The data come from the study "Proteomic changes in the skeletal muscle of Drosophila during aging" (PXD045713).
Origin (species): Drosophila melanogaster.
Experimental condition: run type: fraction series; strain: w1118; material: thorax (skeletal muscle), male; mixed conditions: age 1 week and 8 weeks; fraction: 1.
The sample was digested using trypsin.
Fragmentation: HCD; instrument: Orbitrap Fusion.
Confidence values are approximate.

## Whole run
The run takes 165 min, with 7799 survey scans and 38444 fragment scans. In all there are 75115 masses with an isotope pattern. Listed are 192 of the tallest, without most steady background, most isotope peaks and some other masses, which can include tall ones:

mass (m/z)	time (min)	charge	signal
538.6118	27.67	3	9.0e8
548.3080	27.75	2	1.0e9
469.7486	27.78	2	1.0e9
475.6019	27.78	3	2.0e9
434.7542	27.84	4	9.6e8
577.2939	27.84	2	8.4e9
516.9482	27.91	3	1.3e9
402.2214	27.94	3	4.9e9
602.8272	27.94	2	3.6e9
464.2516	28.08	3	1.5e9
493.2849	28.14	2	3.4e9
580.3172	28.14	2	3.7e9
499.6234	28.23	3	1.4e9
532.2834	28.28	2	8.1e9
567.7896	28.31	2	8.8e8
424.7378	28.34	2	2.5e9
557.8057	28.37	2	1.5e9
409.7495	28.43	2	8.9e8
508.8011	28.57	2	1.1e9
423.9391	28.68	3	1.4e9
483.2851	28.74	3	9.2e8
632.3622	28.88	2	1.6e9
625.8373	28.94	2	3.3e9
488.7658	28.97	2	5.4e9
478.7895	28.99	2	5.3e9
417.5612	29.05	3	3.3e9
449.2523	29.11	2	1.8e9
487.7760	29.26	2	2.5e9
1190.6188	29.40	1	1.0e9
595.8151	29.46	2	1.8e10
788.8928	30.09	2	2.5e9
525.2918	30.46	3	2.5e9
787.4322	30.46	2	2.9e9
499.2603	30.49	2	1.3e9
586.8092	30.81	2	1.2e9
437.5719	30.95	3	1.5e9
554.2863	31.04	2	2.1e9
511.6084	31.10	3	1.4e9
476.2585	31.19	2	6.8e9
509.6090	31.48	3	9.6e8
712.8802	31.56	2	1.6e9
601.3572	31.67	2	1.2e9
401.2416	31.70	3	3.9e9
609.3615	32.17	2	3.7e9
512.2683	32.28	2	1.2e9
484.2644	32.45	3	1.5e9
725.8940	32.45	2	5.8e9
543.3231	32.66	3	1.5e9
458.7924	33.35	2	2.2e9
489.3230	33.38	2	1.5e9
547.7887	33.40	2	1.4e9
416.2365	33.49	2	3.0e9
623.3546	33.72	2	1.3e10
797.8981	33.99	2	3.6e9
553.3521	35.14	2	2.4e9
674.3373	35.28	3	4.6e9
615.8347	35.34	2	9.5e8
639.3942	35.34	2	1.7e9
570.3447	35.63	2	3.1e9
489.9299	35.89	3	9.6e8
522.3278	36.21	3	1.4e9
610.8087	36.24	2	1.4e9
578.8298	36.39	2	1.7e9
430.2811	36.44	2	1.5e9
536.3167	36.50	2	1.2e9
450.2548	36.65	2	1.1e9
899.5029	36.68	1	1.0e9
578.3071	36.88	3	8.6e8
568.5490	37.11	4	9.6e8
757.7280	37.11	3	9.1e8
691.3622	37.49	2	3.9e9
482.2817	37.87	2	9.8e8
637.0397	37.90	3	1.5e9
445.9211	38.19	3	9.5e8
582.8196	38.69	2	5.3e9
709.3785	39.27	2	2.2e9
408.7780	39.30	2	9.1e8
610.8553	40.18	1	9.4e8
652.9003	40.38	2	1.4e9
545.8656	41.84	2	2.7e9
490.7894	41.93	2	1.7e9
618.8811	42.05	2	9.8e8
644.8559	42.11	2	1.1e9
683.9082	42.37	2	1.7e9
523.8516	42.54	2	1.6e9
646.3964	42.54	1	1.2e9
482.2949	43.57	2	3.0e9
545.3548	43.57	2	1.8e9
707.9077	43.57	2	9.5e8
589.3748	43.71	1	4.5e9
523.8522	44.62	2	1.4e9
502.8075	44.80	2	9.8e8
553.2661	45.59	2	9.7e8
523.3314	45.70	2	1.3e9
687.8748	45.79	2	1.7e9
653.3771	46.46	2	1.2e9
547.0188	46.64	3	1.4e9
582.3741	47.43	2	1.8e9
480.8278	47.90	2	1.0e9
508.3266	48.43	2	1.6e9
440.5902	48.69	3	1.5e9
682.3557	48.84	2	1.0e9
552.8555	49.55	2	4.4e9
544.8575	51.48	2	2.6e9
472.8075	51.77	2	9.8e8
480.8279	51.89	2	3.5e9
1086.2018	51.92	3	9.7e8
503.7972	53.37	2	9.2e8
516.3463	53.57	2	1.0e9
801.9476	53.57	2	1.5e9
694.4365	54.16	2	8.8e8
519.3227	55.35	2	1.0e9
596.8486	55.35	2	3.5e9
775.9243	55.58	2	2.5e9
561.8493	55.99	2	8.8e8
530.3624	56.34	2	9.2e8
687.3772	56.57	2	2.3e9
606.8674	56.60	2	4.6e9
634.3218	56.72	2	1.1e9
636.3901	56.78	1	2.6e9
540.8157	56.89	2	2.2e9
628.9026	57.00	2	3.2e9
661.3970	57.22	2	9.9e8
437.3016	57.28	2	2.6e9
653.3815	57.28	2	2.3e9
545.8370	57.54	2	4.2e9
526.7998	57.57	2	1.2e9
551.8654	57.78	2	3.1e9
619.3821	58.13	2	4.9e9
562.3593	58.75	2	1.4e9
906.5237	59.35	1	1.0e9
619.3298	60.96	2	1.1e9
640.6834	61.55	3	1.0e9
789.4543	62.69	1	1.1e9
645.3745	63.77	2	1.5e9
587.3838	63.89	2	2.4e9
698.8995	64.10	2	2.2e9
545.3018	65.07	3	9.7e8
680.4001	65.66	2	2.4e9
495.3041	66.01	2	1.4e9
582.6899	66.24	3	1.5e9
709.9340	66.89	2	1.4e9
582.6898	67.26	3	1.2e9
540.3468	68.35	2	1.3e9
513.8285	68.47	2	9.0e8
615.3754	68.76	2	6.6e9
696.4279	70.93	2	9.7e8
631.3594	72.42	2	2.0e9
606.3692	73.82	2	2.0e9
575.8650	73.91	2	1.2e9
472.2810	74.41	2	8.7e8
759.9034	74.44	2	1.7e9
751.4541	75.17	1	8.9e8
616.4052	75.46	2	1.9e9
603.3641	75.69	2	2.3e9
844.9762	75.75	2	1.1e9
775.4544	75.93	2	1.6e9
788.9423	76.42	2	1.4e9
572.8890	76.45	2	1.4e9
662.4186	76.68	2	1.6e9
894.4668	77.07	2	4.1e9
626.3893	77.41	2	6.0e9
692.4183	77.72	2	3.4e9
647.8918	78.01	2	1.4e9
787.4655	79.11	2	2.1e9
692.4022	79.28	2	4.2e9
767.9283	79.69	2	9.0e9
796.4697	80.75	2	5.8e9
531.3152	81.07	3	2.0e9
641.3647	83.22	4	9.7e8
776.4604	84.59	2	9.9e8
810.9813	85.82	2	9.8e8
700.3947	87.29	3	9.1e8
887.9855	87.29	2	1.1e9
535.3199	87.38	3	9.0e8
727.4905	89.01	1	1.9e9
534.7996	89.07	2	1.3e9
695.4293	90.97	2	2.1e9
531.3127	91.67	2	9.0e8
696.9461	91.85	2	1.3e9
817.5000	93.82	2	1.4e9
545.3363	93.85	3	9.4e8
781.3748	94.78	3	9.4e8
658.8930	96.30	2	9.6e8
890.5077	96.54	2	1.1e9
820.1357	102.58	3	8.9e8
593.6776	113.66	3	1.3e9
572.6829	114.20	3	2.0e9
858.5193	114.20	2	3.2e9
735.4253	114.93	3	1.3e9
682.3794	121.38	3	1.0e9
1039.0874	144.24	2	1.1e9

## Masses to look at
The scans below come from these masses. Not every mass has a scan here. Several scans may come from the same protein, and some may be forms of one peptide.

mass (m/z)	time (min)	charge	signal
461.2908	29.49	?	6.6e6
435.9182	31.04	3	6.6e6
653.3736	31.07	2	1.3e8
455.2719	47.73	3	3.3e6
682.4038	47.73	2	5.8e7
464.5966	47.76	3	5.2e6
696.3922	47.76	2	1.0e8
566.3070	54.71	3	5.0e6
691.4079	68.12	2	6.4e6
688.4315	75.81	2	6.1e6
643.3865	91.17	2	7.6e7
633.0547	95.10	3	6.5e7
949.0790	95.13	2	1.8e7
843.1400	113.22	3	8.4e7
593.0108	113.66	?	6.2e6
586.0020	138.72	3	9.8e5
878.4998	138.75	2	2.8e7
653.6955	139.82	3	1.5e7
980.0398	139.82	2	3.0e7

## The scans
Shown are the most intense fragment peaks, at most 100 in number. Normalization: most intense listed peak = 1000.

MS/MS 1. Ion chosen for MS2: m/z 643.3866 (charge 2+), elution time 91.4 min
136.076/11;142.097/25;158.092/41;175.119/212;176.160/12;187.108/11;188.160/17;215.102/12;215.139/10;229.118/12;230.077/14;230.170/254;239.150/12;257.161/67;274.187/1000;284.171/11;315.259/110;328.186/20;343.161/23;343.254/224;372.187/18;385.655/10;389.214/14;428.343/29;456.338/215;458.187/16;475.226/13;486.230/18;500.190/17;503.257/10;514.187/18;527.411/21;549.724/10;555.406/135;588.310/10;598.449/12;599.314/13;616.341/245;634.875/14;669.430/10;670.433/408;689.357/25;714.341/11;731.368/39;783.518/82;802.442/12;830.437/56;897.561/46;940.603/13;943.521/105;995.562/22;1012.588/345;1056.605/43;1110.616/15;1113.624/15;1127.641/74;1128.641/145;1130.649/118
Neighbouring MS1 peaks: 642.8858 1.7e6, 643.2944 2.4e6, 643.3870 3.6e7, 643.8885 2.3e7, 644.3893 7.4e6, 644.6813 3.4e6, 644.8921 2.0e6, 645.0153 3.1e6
Interpretation: (+229.16)-LLVDLNDVR (prob. 0.99)
Protein: Muscle-specific protein 300 kDa (Msp300, M9MRD1)
Labelled peaks:
158.092  y1-17
175.119  y1
187.108  VD-28 internal
215.102  VD internal
229.118  DL internal
230.077  ND internal
230.170  tag ion
257.161  y2-17
274.187  y2
315.259  a1
328.186  LVD internal
343.161  DLN internal
343.254  b1
372.187  y3-17
389.214  y3
428.343  a2
456.338  b2
458.187  DLND internal
486.230  y4-17
503.257  y4
527.411  a3
555.406  b3
599.314  y5-17
616.341  y5
634.875  parent-17^2+
670.433  b4
714.341  y6-17
731.368  y6
783.518  b5
830.437  y7
897.561  b6
943.521  y8
995.562  b7-17
1012.588  b7

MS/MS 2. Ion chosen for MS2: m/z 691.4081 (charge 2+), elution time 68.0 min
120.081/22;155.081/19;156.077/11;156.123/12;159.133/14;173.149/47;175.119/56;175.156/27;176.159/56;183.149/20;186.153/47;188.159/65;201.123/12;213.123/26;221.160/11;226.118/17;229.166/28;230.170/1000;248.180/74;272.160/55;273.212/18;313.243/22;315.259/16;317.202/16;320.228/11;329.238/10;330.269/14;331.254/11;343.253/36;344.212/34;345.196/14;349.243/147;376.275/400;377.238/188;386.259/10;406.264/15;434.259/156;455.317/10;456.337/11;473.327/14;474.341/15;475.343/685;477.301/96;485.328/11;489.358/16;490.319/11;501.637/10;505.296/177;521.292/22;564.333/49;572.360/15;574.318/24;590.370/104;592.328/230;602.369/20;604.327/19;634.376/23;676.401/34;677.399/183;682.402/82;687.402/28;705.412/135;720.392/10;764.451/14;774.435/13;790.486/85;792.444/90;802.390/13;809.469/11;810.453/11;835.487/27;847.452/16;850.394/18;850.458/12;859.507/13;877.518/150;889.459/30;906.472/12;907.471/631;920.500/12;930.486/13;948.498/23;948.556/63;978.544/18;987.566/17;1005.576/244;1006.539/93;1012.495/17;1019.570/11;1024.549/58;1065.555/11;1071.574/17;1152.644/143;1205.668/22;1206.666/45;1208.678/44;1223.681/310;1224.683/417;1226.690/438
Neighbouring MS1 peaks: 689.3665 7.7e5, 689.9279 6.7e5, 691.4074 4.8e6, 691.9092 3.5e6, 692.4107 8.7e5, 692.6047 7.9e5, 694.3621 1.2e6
Interpretation: (+229.16)-FGASLSDVK(+229.16) (prob. 0.99)
Protein: Muscle-specific protein 300 kDa (Msp300, M9MRD1)
Labelled peaks:
120.081  Imm-F
201.123  SL internal
230.170  tag ion
272.160  ASL internal
349.243  a1
376.275  y1
377.238  b1
406.264  a2
434.259  b2
475.343  y2
477.301  a3
505.296  b3
564.333  a4
572.360  y3-18
574.318  b4-18
590.370  y3
592.328  b4
677.399  y4
682.402  parent-18^2+
687.402  b5-18
705.412  b5
764.451  a6
774.435  b6-18
790.486  y5
792.444  b6
859.507  y6-18
877.518  y6
889.459  b7-18
907.471  b7
948.556  y7
978.544  a8
987.566  y8-18
1005.576  y8
1006.539  b8

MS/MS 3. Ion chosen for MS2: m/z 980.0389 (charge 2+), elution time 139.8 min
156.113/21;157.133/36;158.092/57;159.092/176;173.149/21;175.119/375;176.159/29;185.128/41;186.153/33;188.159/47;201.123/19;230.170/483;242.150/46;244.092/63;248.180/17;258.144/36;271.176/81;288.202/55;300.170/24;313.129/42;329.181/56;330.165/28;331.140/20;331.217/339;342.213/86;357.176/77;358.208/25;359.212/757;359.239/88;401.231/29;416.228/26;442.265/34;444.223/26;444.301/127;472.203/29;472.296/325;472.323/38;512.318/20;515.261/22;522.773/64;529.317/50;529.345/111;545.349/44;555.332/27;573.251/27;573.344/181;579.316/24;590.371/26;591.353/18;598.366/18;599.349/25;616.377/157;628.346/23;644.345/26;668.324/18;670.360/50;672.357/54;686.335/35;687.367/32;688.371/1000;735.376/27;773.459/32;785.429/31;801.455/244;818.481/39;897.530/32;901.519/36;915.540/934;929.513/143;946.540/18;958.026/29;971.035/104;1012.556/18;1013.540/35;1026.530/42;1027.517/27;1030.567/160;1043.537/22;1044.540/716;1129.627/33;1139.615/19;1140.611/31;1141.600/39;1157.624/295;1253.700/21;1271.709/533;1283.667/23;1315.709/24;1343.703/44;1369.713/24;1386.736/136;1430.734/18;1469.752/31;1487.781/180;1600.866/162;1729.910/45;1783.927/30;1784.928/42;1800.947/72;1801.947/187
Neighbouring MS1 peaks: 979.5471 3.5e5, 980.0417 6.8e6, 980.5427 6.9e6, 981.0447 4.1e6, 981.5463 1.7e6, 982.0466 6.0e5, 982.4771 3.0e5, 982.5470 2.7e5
Interpretation: (+229.16)-ELTDLQDLWSGIALR (prob. 0.99)
Protein: Muscle-specific protein 300 kDa (Msp300, M9MRD1)
Labelled peaks:
157.133  IA-28 internal
158.092  y1-17
159.092  Imm-W
175.119  y1
185.128  IA internal
230.170  tag ion
242.150  LQ internal
244.092  QD internal
258.144  SGI internal
271.176  y2-17
288.202  y2
300.170  LW internal
313.129  WSG-18 internal
329.181  SGIA internal
330.165  LTD internal
331.140  WSG internal
331.217  a1
342.213  y3-17
357.176  DLQ internal
359.212  b1
359.239  y3
444.223  LWSG internal
444.301  a2
472.203  DLQD internal
472.296  b2
472.323  y4
512.318  y5-17
529.345  y5
545.349  a3
555.332  b3-18
573.344  b3
598.366  y6-18
599.349  y6-17
616.377  y6
670.360  b4-18
688.371  b4
773.459  a5
785.429  y7-17
801.455  b5
897.530  y8-18
901.519  a6
915.540  y8
929.513  b6
971.035  parent-18^2+
1012.556  y9-18
1013.540  y9-17
1026.530  b7-18
1027.517  b7-17
1030.567  y9
1044.540  b7
1129.627  a8
1139.615  b8-18
1141.600  y10-17
1157.624  b8
1253.700  y11-18
1271.709  y11
1315.709  a9
1343.703  b9
1369.713  y12-17
1386.736  y12
1430.734  b10
1469.752  b11-18

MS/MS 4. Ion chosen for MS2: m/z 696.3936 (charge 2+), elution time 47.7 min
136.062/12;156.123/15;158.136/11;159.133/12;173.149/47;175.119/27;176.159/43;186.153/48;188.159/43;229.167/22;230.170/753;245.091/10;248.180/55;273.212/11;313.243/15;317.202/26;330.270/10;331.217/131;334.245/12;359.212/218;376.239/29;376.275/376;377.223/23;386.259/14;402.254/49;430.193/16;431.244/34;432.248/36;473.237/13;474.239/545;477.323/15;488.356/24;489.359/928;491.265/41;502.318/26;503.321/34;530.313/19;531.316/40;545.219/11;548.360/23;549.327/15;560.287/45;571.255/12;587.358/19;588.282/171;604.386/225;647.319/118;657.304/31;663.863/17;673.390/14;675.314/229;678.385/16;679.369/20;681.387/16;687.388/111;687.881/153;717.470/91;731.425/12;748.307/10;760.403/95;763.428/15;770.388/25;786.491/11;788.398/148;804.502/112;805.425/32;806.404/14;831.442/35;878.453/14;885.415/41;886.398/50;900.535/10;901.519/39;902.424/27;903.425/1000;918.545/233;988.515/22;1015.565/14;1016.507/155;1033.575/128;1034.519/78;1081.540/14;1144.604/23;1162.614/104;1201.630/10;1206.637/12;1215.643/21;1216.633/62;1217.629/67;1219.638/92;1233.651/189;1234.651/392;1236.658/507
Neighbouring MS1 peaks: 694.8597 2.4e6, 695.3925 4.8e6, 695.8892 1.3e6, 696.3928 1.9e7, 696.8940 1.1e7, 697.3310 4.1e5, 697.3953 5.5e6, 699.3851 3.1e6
Interpretation: (+229.16)-EDNSLDLK(+229.16) (prob. 0.99)
Protein: Muscle-specific protein 300 kDa (Msp300, M9MRD1)
Labelled peaks:
230.170  tag ion
331.217  a1
359.212  b1
376.275  y1
430.193  DNSL internal
474.239  b2
489.359  y2
560.287  a3
571.255  b3-17
587.358  y3-17
588.282  b3
604.386  y3
647.319  a4
657.304  b4-18
675.314  b4
687.388  parent-18^2+
687.881  parent-17^2+
717.470  y4
760.403  a5
770.388  b5-18
786.491  y5-18
788.398  b5
804.502  y5
885.415  b6-18
886.398  b6-17
900.535  y6-18
901.519  y6-17
903.425  b6
918.545  y6
988.515  a7
1015.565  y7-18
1016.507  b7
1033.575  y7

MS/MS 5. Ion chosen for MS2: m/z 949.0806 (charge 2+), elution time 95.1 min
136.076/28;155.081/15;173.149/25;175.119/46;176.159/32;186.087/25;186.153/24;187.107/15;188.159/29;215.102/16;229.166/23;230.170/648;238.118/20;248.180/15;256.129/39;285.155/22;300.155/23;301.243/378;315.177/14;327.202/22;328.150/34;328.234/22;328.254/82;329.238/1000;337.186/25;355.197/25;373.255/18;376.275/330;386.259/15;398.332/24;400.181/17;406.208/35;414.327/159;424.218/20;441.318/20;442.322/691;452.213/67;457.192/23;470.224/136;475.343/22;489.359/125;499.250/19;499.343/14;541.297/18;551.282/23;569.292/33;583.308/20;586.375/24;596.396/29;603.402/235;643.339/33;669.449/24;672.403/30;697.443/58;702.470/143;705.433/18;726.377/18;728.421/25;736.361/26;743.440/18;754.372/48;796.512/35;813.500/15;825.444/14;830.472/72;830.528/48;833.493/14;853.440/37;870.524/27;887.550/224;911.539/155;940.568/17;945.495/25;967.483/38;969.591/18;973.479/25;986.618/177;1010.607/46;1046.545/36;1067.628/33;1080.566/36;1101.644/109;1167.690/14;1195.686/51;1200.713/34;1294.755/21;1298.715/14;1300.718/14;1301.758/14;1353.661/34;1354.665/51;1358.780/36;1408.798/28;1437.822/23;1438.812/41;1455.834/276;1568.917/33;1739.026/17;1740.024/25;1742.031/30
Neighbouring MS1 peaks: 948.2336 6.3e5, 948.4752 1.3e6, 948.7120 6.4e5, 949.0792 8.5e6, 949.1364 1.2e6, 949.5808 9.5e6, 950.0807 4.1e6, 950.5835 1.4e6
Interpretation: (+229.16)-VIPGTVDVGQVNIK(+229.16) (prob. 0.99)
Protein: Muscle-specific protein 300 kDa (Msp300, M9MRD1)
Labelled peaks:
155.081  PG internal
186.087  GQ internal
187.107  VD-28 internal
215.102  VD internal
230.170  tag ion
238.118  PGT-18 internal
256.129  PGT internal
285.155  VGQ internal
301.243  a1
327.202  VNI internal
329.238  b1
355.197  PGTV internal
376.275  y1
400.181  DVGQ internal
414.327  a2
442.322  b2
470.224  PGTVD internal
489.359  y2
569.292  PGTVDV internal
586.375  y3-17
596.396  b4
603.402  y3
669.449  a5
697.443  b5
702.470  y4
728.421  y12^2+
796.512  b6
813.500  y5-17
830.528  y5
870.524  y6-17
887.550  y6
911.539  b7
940.568  parent-17^2+
969.591  y7-17
986.618  y7
1010.607  b8
1067.628  b9
1101.644  y8
1167.690  a10
1195.686  b10
1200.713  y9
1294.755  b11
1301.758  y10
1358.780  y11
1408.798  b12
1437.822  y12-18
1438.812  y12-17
1455.834  y12
1568.917  y13

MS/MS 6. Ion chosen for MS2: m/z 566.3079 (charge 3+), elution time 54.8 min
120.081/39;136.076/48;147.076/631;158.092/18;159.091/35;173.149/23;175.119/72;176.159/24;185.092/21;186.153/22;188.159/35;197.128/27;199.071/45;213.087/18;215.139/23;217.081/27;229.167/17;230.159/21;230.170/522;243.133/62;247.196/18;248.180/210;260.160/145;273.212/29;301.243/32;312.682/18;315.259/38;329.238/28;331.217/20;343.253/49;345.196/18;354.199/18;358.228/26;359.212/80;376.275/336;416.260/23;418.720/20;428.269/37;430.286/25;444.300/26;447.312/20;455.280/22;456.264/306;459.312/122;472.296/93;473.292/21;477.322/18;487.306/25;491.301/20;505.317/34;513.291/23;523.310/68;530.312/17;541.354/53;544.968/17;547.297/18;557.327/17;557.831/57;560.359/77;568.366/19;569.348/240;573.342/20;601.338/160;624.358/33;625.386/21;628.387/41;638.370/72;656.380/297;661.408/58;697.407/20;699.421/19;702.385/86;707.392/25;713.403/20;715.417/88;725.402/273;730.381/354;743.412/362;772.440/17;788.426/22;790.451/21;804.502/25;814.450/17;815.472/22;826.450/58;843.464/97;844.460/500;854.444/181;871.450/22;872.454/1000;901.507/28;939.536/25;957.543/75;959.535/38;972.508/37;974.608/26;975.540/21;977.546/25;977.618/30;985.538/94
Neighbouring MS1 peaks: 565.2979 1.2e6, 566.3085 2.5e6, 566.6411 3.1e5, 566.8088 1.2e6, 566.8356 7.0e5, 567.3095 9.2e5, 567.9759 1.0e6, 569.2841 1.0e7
Interpretation: (+229.16)-EIEELETTM(+15.99)K(+229.16) (prob. 0.99)
Protein: Muscle-specific protein 300 kDa (Msp300, M9MRD1)
Labelled peaks:
230.170  tag ion
312.682  y3^2+
331.217  a1
354.199  y4-18^2+
359.212  b1
376.275  y1
418.720  y5-18^2+
444.300  a2
459.312  y2-64
472.296  b2
523.310  y2
560.359  y3-64
573.342  a3
601.338  b3
624.358  y3
661.408  y4-64
702.385  a4
707.392  y4-18
725.402  y4
730.381  b4
790.451  y5-64
815.472  a5
843.464  b5
854.444  y5
972.508  b6

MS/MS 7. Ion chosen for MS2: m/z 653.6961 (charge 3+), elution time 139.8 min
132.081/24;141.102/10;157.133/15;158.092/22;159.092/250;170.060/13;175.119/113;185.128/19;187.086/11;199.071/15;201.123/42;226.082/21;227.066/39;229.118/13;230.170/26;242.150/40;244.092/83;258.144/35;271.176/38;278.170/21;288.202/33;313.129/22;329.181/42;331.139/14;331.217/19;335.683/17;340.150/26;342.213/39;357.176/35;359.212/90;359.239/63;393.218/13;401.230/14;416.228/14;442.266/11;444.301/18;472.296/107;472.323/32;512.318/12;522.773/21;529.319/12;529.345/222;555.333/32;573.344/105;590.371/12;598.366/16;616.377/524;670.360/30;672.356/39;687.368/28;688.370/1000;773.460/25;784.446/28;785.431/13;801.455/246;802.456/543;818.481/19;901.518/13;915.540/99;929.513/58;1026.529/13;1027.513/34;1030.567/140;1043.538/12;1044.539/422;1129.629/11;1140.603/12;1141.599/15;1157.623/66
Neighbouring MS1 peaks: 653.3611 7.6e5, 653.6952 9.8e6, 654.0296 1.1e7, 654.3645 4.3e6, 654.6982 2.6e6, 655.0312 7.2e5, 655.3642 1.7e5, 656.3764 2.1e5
The same neutral mass as scan 3, in a different charge state and at about the same time. Shared peaks include that scan's y1, y2, y3, y4, y5, y6, y8 and y9.
Interpretation: (+229.16)-ELTDLQDLWSGIALR (prob. 0.99)
Protein: Muscle-specific protein 300 kDa (Msp300, M9MRD1)
Labelled peaks:
157.133  IA-28 internal
158.092  y1-17
159.092  Imm-W
175.119  y1
185.128  IA internal
201.123  DL-28 internal
229.118  DL internal
230.170  tag ion
242.150  LQ internal
244.092  QD internal
258.144  SGI internal
271.176  y2-17
288.202  y2
313.129  WSG-18 internal
329.181  SGIA internal
331.139  WSG internal
331.217  a1
342.213  y3-17
357.176  DLQ internal
359.212  b1
359.239  y3
393.218  y7-17^2+
444.301  a2
472.296  b2
472.323  y4
512.318  y5-17
529.345  y5
555.333  b3-18
573.344  b3
598.366  y6-18
616.377  y6
670.360  b4-18
688.370  b4
773.460  a5
784.446  y7-18
785.431  y7-17
801.455  b5
802.456  y7
901.518  a6
915.540  y8
929.513  b6
1026.529  b7-18
1027.513  b7-17
1030.567  y9
1044.539  b7
1129.629  a8
1140.603  b8-17
1141.599  y10-17
1157.623  b8

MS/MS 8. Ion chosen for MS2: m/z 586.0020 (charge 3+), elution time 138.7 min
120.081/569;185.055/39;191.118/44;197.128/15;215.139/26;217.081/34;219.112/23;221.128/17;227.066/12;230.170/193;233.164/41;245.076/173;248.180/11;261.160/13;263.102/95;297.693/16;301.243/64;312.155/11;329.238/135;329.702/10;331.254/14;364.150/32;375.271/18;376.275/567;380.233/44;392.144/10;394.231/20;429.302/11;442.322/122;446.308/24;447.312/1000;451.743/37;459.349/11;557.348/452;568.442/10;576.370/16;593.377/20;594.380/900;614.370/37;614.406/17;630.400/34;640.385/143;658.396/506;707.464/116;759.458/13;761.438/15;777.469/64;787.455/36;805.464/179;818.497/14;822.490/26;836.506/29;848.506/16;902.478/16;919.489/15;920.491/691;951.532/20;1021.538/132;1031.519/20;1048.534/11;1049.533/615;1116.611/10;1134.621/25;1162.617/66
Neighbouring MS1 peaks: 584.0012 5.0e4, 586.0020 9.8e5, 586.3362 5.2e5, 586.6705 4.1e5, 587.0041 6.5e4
Interpretation: (+229.16)-VLDTFDELFAK(+229.16) (prob. 0.99)
Protein: Muscle-specific protein 300 kDa (Msp300, M9MRD1)
Labelled peaks:
120.081  Imm-F
191.118  FA-28 internal
217.081  DT internal
219.112  FA internal
227.066  DE-18 internal
230.170  tag ion
233.164  LF-28 internal
245.076  DE internal
261.160  LF internal
263.102  FD internal
297.693  y3^2+
301.243  a1
329.238  b1
364.150  DTF internal
376.275  y1
392.144  FDE internal
429.302  y2-18
442.322  b2
447.312  y2
557.348  b3
576.370  y3-18
594.380  y3
630.400  a4
640.385  b4-18
658.396  b4
707.464  y4
777.469  a5
787.455  b5-18
805.464  b5
818.497  y5-18
836.506  y5
902.478  b6-18
920.491  b6
951.532  y6
1021.538  a7
1031.519  b7-18
1049.533  b7
1134.621  a8
1162.617  b8

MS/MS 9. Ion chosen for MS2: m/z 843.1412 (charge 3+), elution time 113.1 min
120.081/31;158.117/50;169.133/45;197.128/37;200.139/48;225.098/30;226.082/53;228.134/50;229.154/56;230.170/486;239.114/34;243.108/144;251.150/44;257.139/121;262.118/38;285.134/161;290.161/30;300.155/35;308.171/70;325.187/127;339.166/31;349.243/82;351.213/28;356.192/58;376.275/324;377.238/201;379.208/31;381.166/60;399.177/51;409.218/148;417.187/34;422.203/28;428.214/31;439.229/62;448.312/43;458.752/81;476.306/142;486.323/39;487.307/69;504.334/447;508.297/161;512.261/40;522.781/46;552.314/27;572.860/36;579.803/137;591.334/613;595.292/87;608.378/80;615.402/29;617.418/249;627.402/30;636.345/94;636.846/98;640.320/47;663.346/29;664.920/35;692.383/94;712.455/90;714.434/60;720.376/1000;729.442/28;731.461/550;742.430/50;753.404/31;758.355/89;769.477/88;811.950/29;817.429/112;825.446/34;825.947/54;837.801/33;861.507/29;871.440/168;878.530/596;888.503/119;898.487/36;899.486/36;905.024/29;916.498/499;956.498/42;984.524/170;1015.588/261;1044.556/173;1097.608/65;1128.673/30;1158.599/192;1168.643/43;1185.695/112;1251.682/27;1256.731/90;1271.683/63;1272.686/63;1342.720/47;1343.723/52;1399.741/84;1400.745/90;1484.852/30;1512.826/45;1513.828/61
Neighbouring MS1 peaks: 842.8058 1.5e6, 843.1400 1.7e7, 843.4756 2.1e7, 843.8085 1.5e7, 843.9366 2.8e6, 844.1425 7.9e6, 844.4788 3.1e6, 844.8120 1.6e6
Interpretation: (+229.16)-FVDEPVQNLAGLHFNIQK(+229.16) (prob. 0.99)
Protein: Muscle-specific protein 300 kDa (Msp300, M9MRD1)
Labelled peaks:
120.081  Imm-F
169.133  PV-28 internal
197.128  PV internal
200.139  VQ-28 internal
228.134  VQ internal
230.170  tag ion
243.108  QN internal
251.150  LH internal
257.139  HF-28 internal
262.118  FN internal
285.134  HF internal
308.171  GLH internal
325.187  PVQ internal
349.243  a1
356.192  QNL internal
376.275  y1
377.238  b1
379.208  AGLH internal
399.177  HFN internal
439.229  PVQN internal
448.312  a2
476.306  b2
486.323  y2-18
487.307  y2-17
504.334  y2
508.297  y6^2+
512.261  LHFN internal
552.314  PVQNL internal
591.334  b3
617.418  y3
692.383  a4
714.434  y4-17
720.376  b4
731.461  y4
742.430  y11^2+
817.429  b5
825.446  b13^2+
825.947  b13^2+ 13C
861.507  y5-17
878.530  y5
888.503  a6
898.487  b6-18
899.486  b6-18 13C
916.498  b6
1015.588  y6
1044.556  b7
1128.673  y7
1158.599  b8
1185.695  y8
1256.731  y9
1271.683  b9
1272.686  b9 13C
1342.720  b10
1343.723  b10 13C
1399.741  b11
1400.745  b11 13C
1512.826  b12
1513.828  b12 13C

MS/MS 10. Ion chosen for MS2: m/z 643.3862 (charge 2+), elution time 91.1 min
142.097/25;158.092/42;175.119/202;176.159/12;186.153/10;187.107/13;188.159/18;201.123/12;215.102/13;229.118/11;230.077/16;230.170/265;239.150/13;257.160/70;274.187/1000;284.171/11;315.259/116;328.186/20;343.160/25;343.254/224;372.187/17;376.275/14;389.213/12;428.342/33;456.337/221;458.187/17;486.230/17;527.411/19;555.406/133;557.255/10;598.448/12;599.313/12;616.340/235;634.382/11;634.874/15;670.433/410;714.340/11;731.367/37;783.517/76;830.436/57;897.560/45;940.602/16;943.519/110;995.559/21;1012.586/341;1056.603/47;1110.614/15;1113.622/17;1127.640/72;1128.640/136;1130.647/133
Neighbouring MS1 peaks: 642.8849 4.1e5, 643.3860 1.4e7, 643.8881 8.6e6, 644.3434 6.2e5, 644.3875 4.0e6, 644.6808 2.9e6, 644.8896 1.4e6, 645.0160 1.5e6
The same precursor as scan 1 and at about the same time. Recurring here: scan 1's b7, y1, y2, y3, y5, y6, y7 and y8.
Interpretation: (+229.16)-LLVDLNDVR (prob. 0.99)
Protein: Muscle-specific protein 300 kDa (Msp300, M9MRD1)
Labelled peaks:
158.092  y1-17
175.119  y1
187.107  VD-28 internal
201.123  DL-28 internal
215.102  VD internal
229.118  DL internal
230.077  ND internal
230.170  tag ion
257.160  y2-17
274.187  y2
315.259  a1
328.186  LVD internal
343.160  DLN internal
343.254  b1
372.187  y3-17
389.213  y3
428.342  a2
456.337  b2
458.187  DLND internal
486.230  y4-17
527.411  a3
555.406  b3
599.313  y5-17
616.340  y5
634.382  parent-18^2+
634.874  parent-17^2+
670.433  b4
714.340  y6-17
731.367  y6
783.517  b5
830.436  y7
897.560  b6
943.519  y8
995.559  b7-17
1012.586  b7

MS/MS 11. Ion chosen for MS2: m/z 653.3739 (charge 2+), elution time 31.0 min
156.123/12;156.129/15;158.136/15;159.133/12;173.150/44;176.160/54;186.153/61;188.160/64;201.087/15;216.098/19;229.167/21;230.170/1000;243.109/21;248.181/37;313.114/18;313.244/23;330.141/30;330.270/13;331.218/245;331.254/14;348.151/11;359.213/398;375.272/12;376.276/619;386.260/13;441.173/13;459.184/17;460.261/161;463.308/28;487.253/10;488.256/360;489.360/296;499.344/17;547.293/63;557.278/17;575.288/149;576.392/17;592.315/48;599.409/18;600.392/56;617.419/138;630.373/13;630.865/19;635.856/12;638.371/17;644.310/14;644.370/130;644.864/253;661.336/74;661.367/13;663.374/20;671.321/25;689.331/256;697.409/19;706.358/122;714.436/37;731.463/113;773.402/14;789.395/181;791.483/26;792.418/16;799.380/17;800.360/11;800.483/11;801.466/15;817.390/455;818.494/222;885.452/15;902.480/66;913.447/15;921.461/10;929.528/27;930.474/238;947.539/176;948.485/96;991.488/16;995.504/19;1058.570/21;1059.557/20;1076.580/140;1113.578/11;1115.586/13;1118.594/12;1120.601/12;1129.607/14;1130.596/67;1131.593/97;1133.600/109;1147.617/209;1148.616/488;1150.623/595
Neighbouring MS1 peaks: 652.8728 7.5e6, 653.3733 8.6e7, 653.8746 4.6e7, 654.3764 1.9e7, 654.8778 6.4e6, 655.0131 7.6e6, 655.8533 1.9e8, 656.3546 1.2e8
Interpretation: (+229.16)-EESNQLK(+229.16) (prob. 0.99)
Protein: Muscle-specific protein 300 kDa (Msp300, M9MRD1)
Labelled peaks:
230.170  tag ion
243.109  NQ internal
330.141  SNQ internal
331.218  a1
359.213  b1
376.276  y1
459.184  ESNQ internal
460.261  a2
488.256  b2
489.360  y2
547.293  a3
557.278  b3-18
575.288  b3
599.409  y3-18
600.392  y3-17
617.419  y3
644.370  parent-18^2+
644.864  parent-17^2+
661.336  a4
671.321  b4-18
689.331  b4
714.436  y4-17
731.463  y4
789.395  a5
799.380  b5-18
800.360  b5-17
800.483  y5-18
801.466  y5-17
817.390  b5
818.494  y5
902.480  a6
913.447  b6-17
929.528  y6-18
930.474  b6
947.539  y6

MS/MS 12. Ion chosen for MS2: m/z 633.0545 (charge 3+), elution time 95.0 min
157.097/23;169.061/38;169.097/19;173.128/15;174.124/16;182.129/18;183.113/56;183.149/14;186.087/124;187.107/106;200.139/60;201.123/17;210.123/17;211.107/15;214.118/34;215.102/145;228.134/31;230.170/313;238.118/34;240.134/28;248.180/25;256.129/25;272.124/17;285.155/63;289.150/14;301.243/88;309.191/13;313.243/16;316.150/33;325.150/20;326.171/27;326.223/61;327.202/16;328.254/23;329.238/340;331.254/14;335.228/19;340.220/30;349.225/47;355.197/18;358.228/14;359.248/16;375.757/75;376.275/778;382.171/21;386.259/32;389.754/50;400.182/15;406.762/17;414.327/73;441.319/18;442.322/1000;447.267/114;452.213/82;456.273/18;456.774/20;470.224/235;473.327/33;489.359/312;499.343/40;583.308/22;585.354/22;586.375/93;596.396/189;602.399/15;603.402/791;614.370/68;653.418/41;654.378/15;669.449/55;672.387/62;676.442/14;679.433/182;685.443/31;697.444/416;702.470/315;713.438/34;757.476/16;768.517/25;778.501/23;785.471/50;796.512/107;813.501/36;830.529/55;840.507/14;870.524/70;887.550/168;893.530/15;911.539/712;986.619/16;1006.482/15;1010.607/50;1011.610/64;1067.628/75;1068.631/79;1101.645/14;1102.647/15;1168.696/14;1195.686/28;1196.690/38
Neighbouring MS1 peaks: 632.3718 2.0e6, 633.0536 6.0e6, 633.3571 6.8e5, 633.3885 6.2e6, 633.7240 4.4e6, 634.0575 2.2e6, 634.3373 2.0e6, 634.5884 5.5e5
Same neutral mass as scan 5, in a different charge state and at about the same time. The peaks in common include that scan's y1, y2, y3, y4, y5, y6, y7 and y8.
Interpretation: (+229.16)-VIPGTVDVGQVNIK(+229.16) (prob. 0.99)
Protein: Muscle-specific protein 300 kDa (Msp300, M9MRD1)
Labelled peaks:
157.097  VG internal
173.128  TV-28 internal
183.113  TV-18 internal
186.087  GQ internal
187.107  VD-28 internal
200.139  QV-28 internal
201.123  TV internal
214.118  VN internal
215.102  VD internal
228.134  QV internal
230.170  tag ion
238.118  PGT-18 internal
256.129  PGT internal
272.124  DVG internal
285.155  VGQ internal
301.243  a1
316.150  TVD internal
327.202  VNI internal
329.238  b1
355.197  PGTV internal
359.248  y1-17
376.275  y1
400.182  DVGQ internal
414.327  a2
442.322  b2
470.224  PGTVD internal
489.359  y2
586.375  y3-17
596.396  b4
603.402  y3
669.449  a5
679.433  b5-18
685.443  y4-17
697.444  b5
702.470  y4
768.517  a6
778.501  b6-18
796.512  b6
813.501  y5-17
830.529  y5
870.524  y6-17
887.550  y6
893.530  b7-18
911.539  b7
986.619  y7
1010.607  b8
1011.610  b8 13C
1067.628  b9
1068.631  b9 13C
1101.645  y8
1102.647  y8 13C
1195.686  b10
1196.690  b10 13C

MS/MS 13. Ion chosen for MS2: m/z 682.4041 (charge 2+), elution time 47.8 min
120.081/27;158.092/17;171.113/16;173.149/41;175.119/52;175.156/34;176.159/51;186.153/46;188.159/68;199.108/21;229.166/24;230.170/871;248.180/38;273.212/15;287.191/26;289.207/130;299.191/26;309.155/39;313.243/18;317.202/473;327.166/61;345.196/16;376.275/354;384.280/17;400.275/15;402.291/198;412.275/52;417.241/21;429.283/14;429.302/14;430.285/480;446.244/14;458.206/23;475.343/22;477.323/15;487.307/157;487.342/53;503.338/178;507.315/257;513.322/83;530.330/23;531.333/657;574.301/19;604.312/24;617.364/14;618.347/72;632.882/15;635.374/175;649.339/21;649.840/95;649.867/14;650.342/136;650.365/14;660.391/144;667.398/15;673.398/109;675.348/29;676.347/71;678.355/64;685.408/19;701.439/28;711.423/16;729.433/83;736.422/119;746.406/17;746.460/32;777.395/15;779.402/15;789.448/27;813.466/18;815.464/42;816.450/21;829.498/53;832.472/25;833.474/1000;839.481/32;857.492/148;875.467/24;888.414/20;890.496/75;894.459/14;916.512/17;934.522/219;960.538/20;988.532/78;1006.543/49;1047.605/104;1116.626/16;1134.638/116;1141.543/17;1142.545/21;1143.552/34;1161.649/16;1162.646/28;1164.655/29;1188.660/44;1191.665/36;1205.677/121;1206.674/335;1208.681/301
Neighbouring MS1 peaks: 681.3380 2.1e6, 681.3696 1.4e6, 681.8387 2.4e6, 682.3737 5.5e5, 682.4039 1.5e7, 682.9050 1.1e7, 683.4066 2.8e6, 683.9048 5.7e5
Interpretation: (+229.16)-SLTPTQMK(+229.16) (prob. 0.99)
Protein: Muscle-specific protein 300 kDa (Msp300, M9MRD1)
Labelled peaks:
171.113  TP-28 internal
199.108  TP internal
230.170  tag ion
289.207  a1
309.155  PTQ-18 internal
317.202  b1
327.166  PTQ internal
376.275  y1
402.291  a2
412.275  b2-18
417.241  y5^2+
430.285  b2
458.206  PTQM internal
503.338  a3
507.315  y2
513.322  b3-18
531.333  b3
617.364  y3-18
618.347  y3-17
635.374  y3
673.398  parent-18^2+
701.439  a5
711.423  b5-18
729.433  b5
736.422  y4
815.464  y5-18
816.450  y5-17
829.498  a6
833.474  y5
839.481  b6-18
857.492  b6
916.512  y6-18
934.522  y6
960.538  a7
988.532  b7
1047.605  y7

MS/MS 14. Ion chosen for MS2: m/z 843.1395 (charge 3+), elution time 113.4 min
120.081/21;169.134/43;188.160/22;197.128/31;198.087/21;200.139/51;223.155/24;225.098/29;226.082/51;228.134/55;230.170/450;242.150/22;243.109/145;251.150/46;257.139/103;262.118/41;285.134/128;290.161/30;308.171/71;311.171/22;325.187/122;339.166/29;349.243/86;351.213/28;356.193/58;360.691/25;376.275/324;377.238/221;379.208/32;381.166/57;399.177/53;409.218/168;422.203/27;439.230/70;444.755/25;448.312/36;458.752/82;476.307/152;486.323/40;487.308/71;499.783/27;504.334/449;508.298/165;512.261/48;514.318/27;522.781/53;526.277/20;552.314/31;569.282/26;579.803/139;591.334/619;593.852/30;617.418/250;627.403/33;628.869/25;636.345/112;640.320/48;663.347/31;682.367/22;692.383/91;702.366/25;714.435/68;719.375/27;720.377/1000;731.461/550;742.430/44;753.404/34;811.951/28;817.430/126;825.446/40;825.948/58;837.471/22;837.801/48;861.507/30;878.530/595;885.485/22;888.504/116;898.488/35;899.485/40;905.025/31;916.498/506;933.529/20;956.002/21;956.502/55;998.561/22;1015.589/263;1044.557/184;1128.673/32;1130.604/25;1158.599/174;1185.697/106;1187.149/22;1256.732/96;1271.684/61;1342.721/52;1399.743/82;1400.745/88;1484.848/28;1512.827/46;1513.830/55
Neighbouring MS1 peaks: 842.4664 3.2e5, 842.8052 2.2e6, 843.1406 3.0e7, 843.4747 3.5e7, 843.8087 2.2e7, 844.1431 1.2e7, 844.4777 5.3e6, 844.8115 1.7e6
The same precursor as scan 9 and at about the same time. Shared peaks include that scan's y4, y5, y6, y6^2+, y7, y8, y9 and y11^2+.
Interpretation: (+229.16)-FVDEPVQNLAGLHFNIQK(+229.16) (prob. 0.99)
Protein: Muscle-specific protein 300 kDa (Msp300, M9MRD1)
Labelled peaks:
120.081  Imm-F
169.134  PV-28 internal
197.128  PV internal
200.139  VQ-28 internal
223.155  LH-28 internal
228.134  VQ internal
230.170  tag ion
242.150  IQ internal
243.109  QN internal
251.150  LH internal
257.139  HF-28 internal
262.118  FN internal
285.134  HF internal
308.171  GLH internal
325.187  PVQ internal
349.243  a1
356.193  QNL internal
376.275  y1
377.238  b1
379.208  AGLH internal
399.177  HFN internal
439.230  PVQN internal
448.312  a2
476.307  b2
486.323  y2-18
487.308  y2-17
499.783  y6-17^2+
504.334  y2
508.298  y6^2+
512.261  LHFN internal
552.314  PVQNL internal
591.334  b3
617.418  y3
628.869  y9^2+
692.383  a4
702.366  b4-18
714.435  y4-17
720.377  b4
731.461  y4
742.430  y11^2+
817.430  b5
825.446  b13^2+
825.948  b13^2+ 13C
837.471  parent-17^3+
837.801  parent-17^3+ 13C
861.507  y5-17
878.530  y5
888.504  a6
898.488  b6-18
899.485  b6-18 13C
916.498  b6
956.002  b15^2+
998.561  y6-17
1015.589  y6
1044.557  b7
1128.673  y7
1130.604  a8
1158.599  b8
1185.697  y8
1256.732  y9
1271.684  b9
1342.721  b10
1399.743  b11
1400.745  b11 13C
1512.827  b12
1513.830  b12 13C

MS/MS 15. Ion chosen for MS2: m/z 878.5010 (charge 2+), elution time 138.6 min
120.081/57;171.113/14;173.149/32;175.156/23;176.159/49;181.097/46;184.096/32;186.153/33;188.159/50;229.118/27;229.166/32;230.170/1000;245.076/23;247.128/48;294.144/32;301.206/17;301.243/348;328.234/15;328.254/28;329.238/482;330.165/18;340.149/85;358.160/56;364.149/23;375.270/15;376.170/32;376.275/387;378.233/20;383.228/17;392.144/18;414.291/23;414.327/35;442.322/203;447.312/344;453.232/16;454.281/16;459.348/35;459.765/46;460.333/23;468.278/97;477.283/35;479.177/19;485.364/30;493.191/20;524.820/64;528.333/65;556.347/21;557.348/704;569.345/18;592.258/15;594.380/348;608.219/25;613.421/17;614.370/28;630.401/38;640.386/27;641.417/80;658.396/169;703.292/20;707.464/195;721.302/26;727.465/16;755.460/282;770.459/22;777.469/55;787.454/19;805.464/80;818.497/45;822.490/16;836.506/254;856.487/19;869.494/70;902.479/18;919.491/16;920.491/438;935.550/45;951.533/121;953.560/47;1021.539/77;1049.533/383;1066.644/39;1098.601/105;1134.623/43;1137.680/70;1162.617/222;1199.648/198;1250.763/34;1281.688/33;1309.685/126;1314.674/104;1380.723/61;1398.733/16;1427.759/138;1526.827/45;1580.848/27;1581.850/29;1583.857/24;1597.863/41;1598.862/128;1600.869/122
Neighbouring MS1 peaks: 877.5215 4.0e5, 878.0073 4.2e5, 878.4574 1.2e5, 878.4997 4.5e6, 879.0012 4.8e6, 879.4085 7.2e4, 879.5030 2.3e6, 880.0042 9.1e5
The same neutral mass as scan 8, in a different charge state and at about the same time. Recurring here: scan 8's b7, b8, y1, y2, y3, y4, y5 and y6.
Interpretation: (+229.16)-VLDTFDELFAK(+229.16) (prob. 0.99)
Protein: Muscle-specific protein 300 kDa (Msp300, M9MRD1)
Labelled peaks:
120.081  Imm-F
229.118  LD internal
230.170  tag ion
245.076  DE internal
301.243  a1
329.238  b1
330.165  LDT internal
340.149  DEL-18 internal
358.160  DEL internal
364.149  DTF internal
376.275  y1
392.144  FDE internal
414.327  a2
442.322  b2
447.312  y2
479.177  DTFD internal
493.191  TFDE internal
557.348  b3
594.380  y3
630.401  a4
640.386  b4-18
658.396  b4
707.464  y4
777.469  a5
787.454  b5-18
805.464  b5
818.497  y5-18
836.506  y5
869.494  parent-18^2+
902.479  b6-18
920.491  b6
951.533  y6
1021.539  a7
1049.533  b7
1098.601  y7
1134.623  a8
1162.617  b8
1199.648  y8
1281.688  a9
1309.685  b9
1314.674  y9
1380.723  b10
1427.759  y10

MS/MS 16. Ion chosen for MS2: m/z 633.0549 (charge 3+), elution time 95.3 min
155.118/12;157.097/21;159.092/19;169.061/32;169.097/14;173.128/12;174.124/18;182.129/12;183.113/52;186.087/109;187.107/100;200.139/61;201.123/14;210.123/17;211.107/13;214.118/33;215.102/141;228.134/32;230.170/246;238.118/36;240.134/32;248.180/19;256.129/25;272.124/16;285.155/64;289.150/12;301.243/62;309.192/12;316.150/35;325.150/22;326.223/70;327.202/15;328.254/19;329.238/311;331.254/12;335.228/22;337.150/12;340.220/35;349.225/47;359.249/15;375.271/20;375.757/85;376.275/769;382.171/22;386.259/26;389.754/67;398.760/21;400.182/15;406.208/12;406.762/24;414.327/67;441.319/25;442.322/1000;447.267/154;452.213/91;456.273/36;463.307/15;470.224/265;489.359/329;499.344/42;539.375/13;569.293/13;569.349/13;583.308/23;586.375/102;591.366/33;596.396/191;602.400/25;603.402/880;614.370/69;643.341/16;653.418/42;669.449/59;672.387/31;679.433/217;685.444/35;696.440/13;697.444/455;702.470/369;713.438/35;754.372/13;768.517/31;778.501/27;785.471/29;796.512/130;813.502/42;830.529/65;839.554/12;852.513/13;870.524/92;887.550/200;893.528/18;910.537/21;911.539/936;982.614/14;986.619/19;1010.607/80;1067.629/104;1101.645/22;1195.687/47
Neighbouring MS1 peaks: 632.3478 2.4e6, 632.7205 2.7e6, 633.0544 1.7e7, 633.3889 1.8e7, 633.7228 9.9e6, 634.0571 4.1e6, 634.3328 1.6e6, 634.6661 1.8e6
The same precursor as scan 12 and at about the same time. Shared peaks include that scan's y1, y2, y3, y4, y5, y6, y7 and y8.
Interpretation: (+229.16)-VIPGTVDVGQVNIK(+229.16) (prob. 0.99)
Protein: Muscle-specific protein 300 kDa (Msp300, M9MRD1)
Labelled peaks:
157.097  VG internal
173.128  TV-28 internal
183.113  TV-18 internal
186.087  GQ internal
187.107  VD-28 internal
200.139  QV-28 internal
201.123  TV internal
214.118  VN internal
215.102  VD internal
228.134  QV internal
230.170  tag ion
238.118  PGT-18 internal
256.129  PGT internal
272.124  DVG internal
285.155  VGQ internal
301.243  a1
316.150  TVD internal
327.202  VNI internal
329.238  b1
359.249  y1-17
376.275  y1
400.182  DVGQ internal
414.327  a2
442.322  b2
470.224  PGTVD internal
489.359  y2
539.375  b3
569.293  PGTVDV internal
586.375  y3-17
596.396  b4
603.402  y3
669.449  a5
679.433  b5-18
685.444  y4-17
697.444  b5
702.470  y4
768.517  a6
778.501  b6-18
796.512  b6
813.502  y5-17
830.529  y5
870.524  y6-17
887.550  y6
893.528  b7-18
911.539  b7
982.614  a8
986.619  y7
1010.607  b8
1067.629  b9
1101.645  y8
1195.687  b10

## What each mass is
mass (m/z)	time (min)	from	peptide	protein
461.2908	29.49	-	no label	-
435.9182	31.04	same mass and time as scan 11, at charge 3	(+229.16)-EESNQLK(+229.16)	Msp300
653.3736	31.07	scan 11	(+229.16)-EESNQLK(+229.16)	Msp300
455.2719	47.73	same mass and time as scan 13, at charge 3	(+229.16)-SLTPTQMK(+229.16)	Msp300
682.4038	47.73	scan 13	(+229.16)-SLTPTQMK(+229.16)	Msp300
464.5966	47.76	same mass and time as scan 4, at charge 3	(+229.16)-EDNSLDLK(+229.16)	Msp300
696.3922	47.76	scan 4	(+229.16)-EDNSLDLK(+229.16)	Msp300
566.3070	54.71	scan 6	(+229.16)-EIEELETTM(+15.99)K(+229.16)	Msp300
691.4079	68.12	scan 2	(+229.16)-FGASLSDVK(+229.16)	Msp300
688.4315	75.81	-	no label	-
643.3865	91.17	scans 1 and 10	(+229.16)-LLVDLNDVR	Msp300
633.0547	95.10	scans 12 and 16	(+229.16)-VIPGTVDVGQVNIK(+229.16)	Msp300
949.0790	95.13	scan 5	(+229.16)-VIPGTVDVGQVNIK(+229.16)	Msp300
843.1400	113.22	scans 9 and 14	(+229.16)-FVDEPVQNLAGLHFNIQK(+229.16)	Msp300
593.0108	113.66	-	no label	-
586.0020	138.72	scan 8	(+229.16)-VLDTFDELFAK(+229.16)	Msp300
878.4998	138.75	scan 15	(+229.16)-VLDTFDELFAK(+229.16)	Msp300
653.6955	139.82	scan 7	(+229.16)-ELTDLQDLWSGIALR	Msp300
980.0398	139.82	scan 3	(+229.16)-ELTDLQDLWSGIALR	Msp300

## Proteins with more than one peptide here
- Scans 1, 2, 3, 4, 5, 6, 7, 8, 9, 10, 11, 12, 13, 14, 15 and 16: 10 peptides of Muscle-specific protein 300 kDa (Msp300, M9MRD1). These scans cover residues 3937-3946, 4376-4384, 4777-4790, 5005-5019, 5115-5125, 5883-5891, 5965-5972, 7686-7703, 7818-7824 and 8015-8022 of its 12345 residues.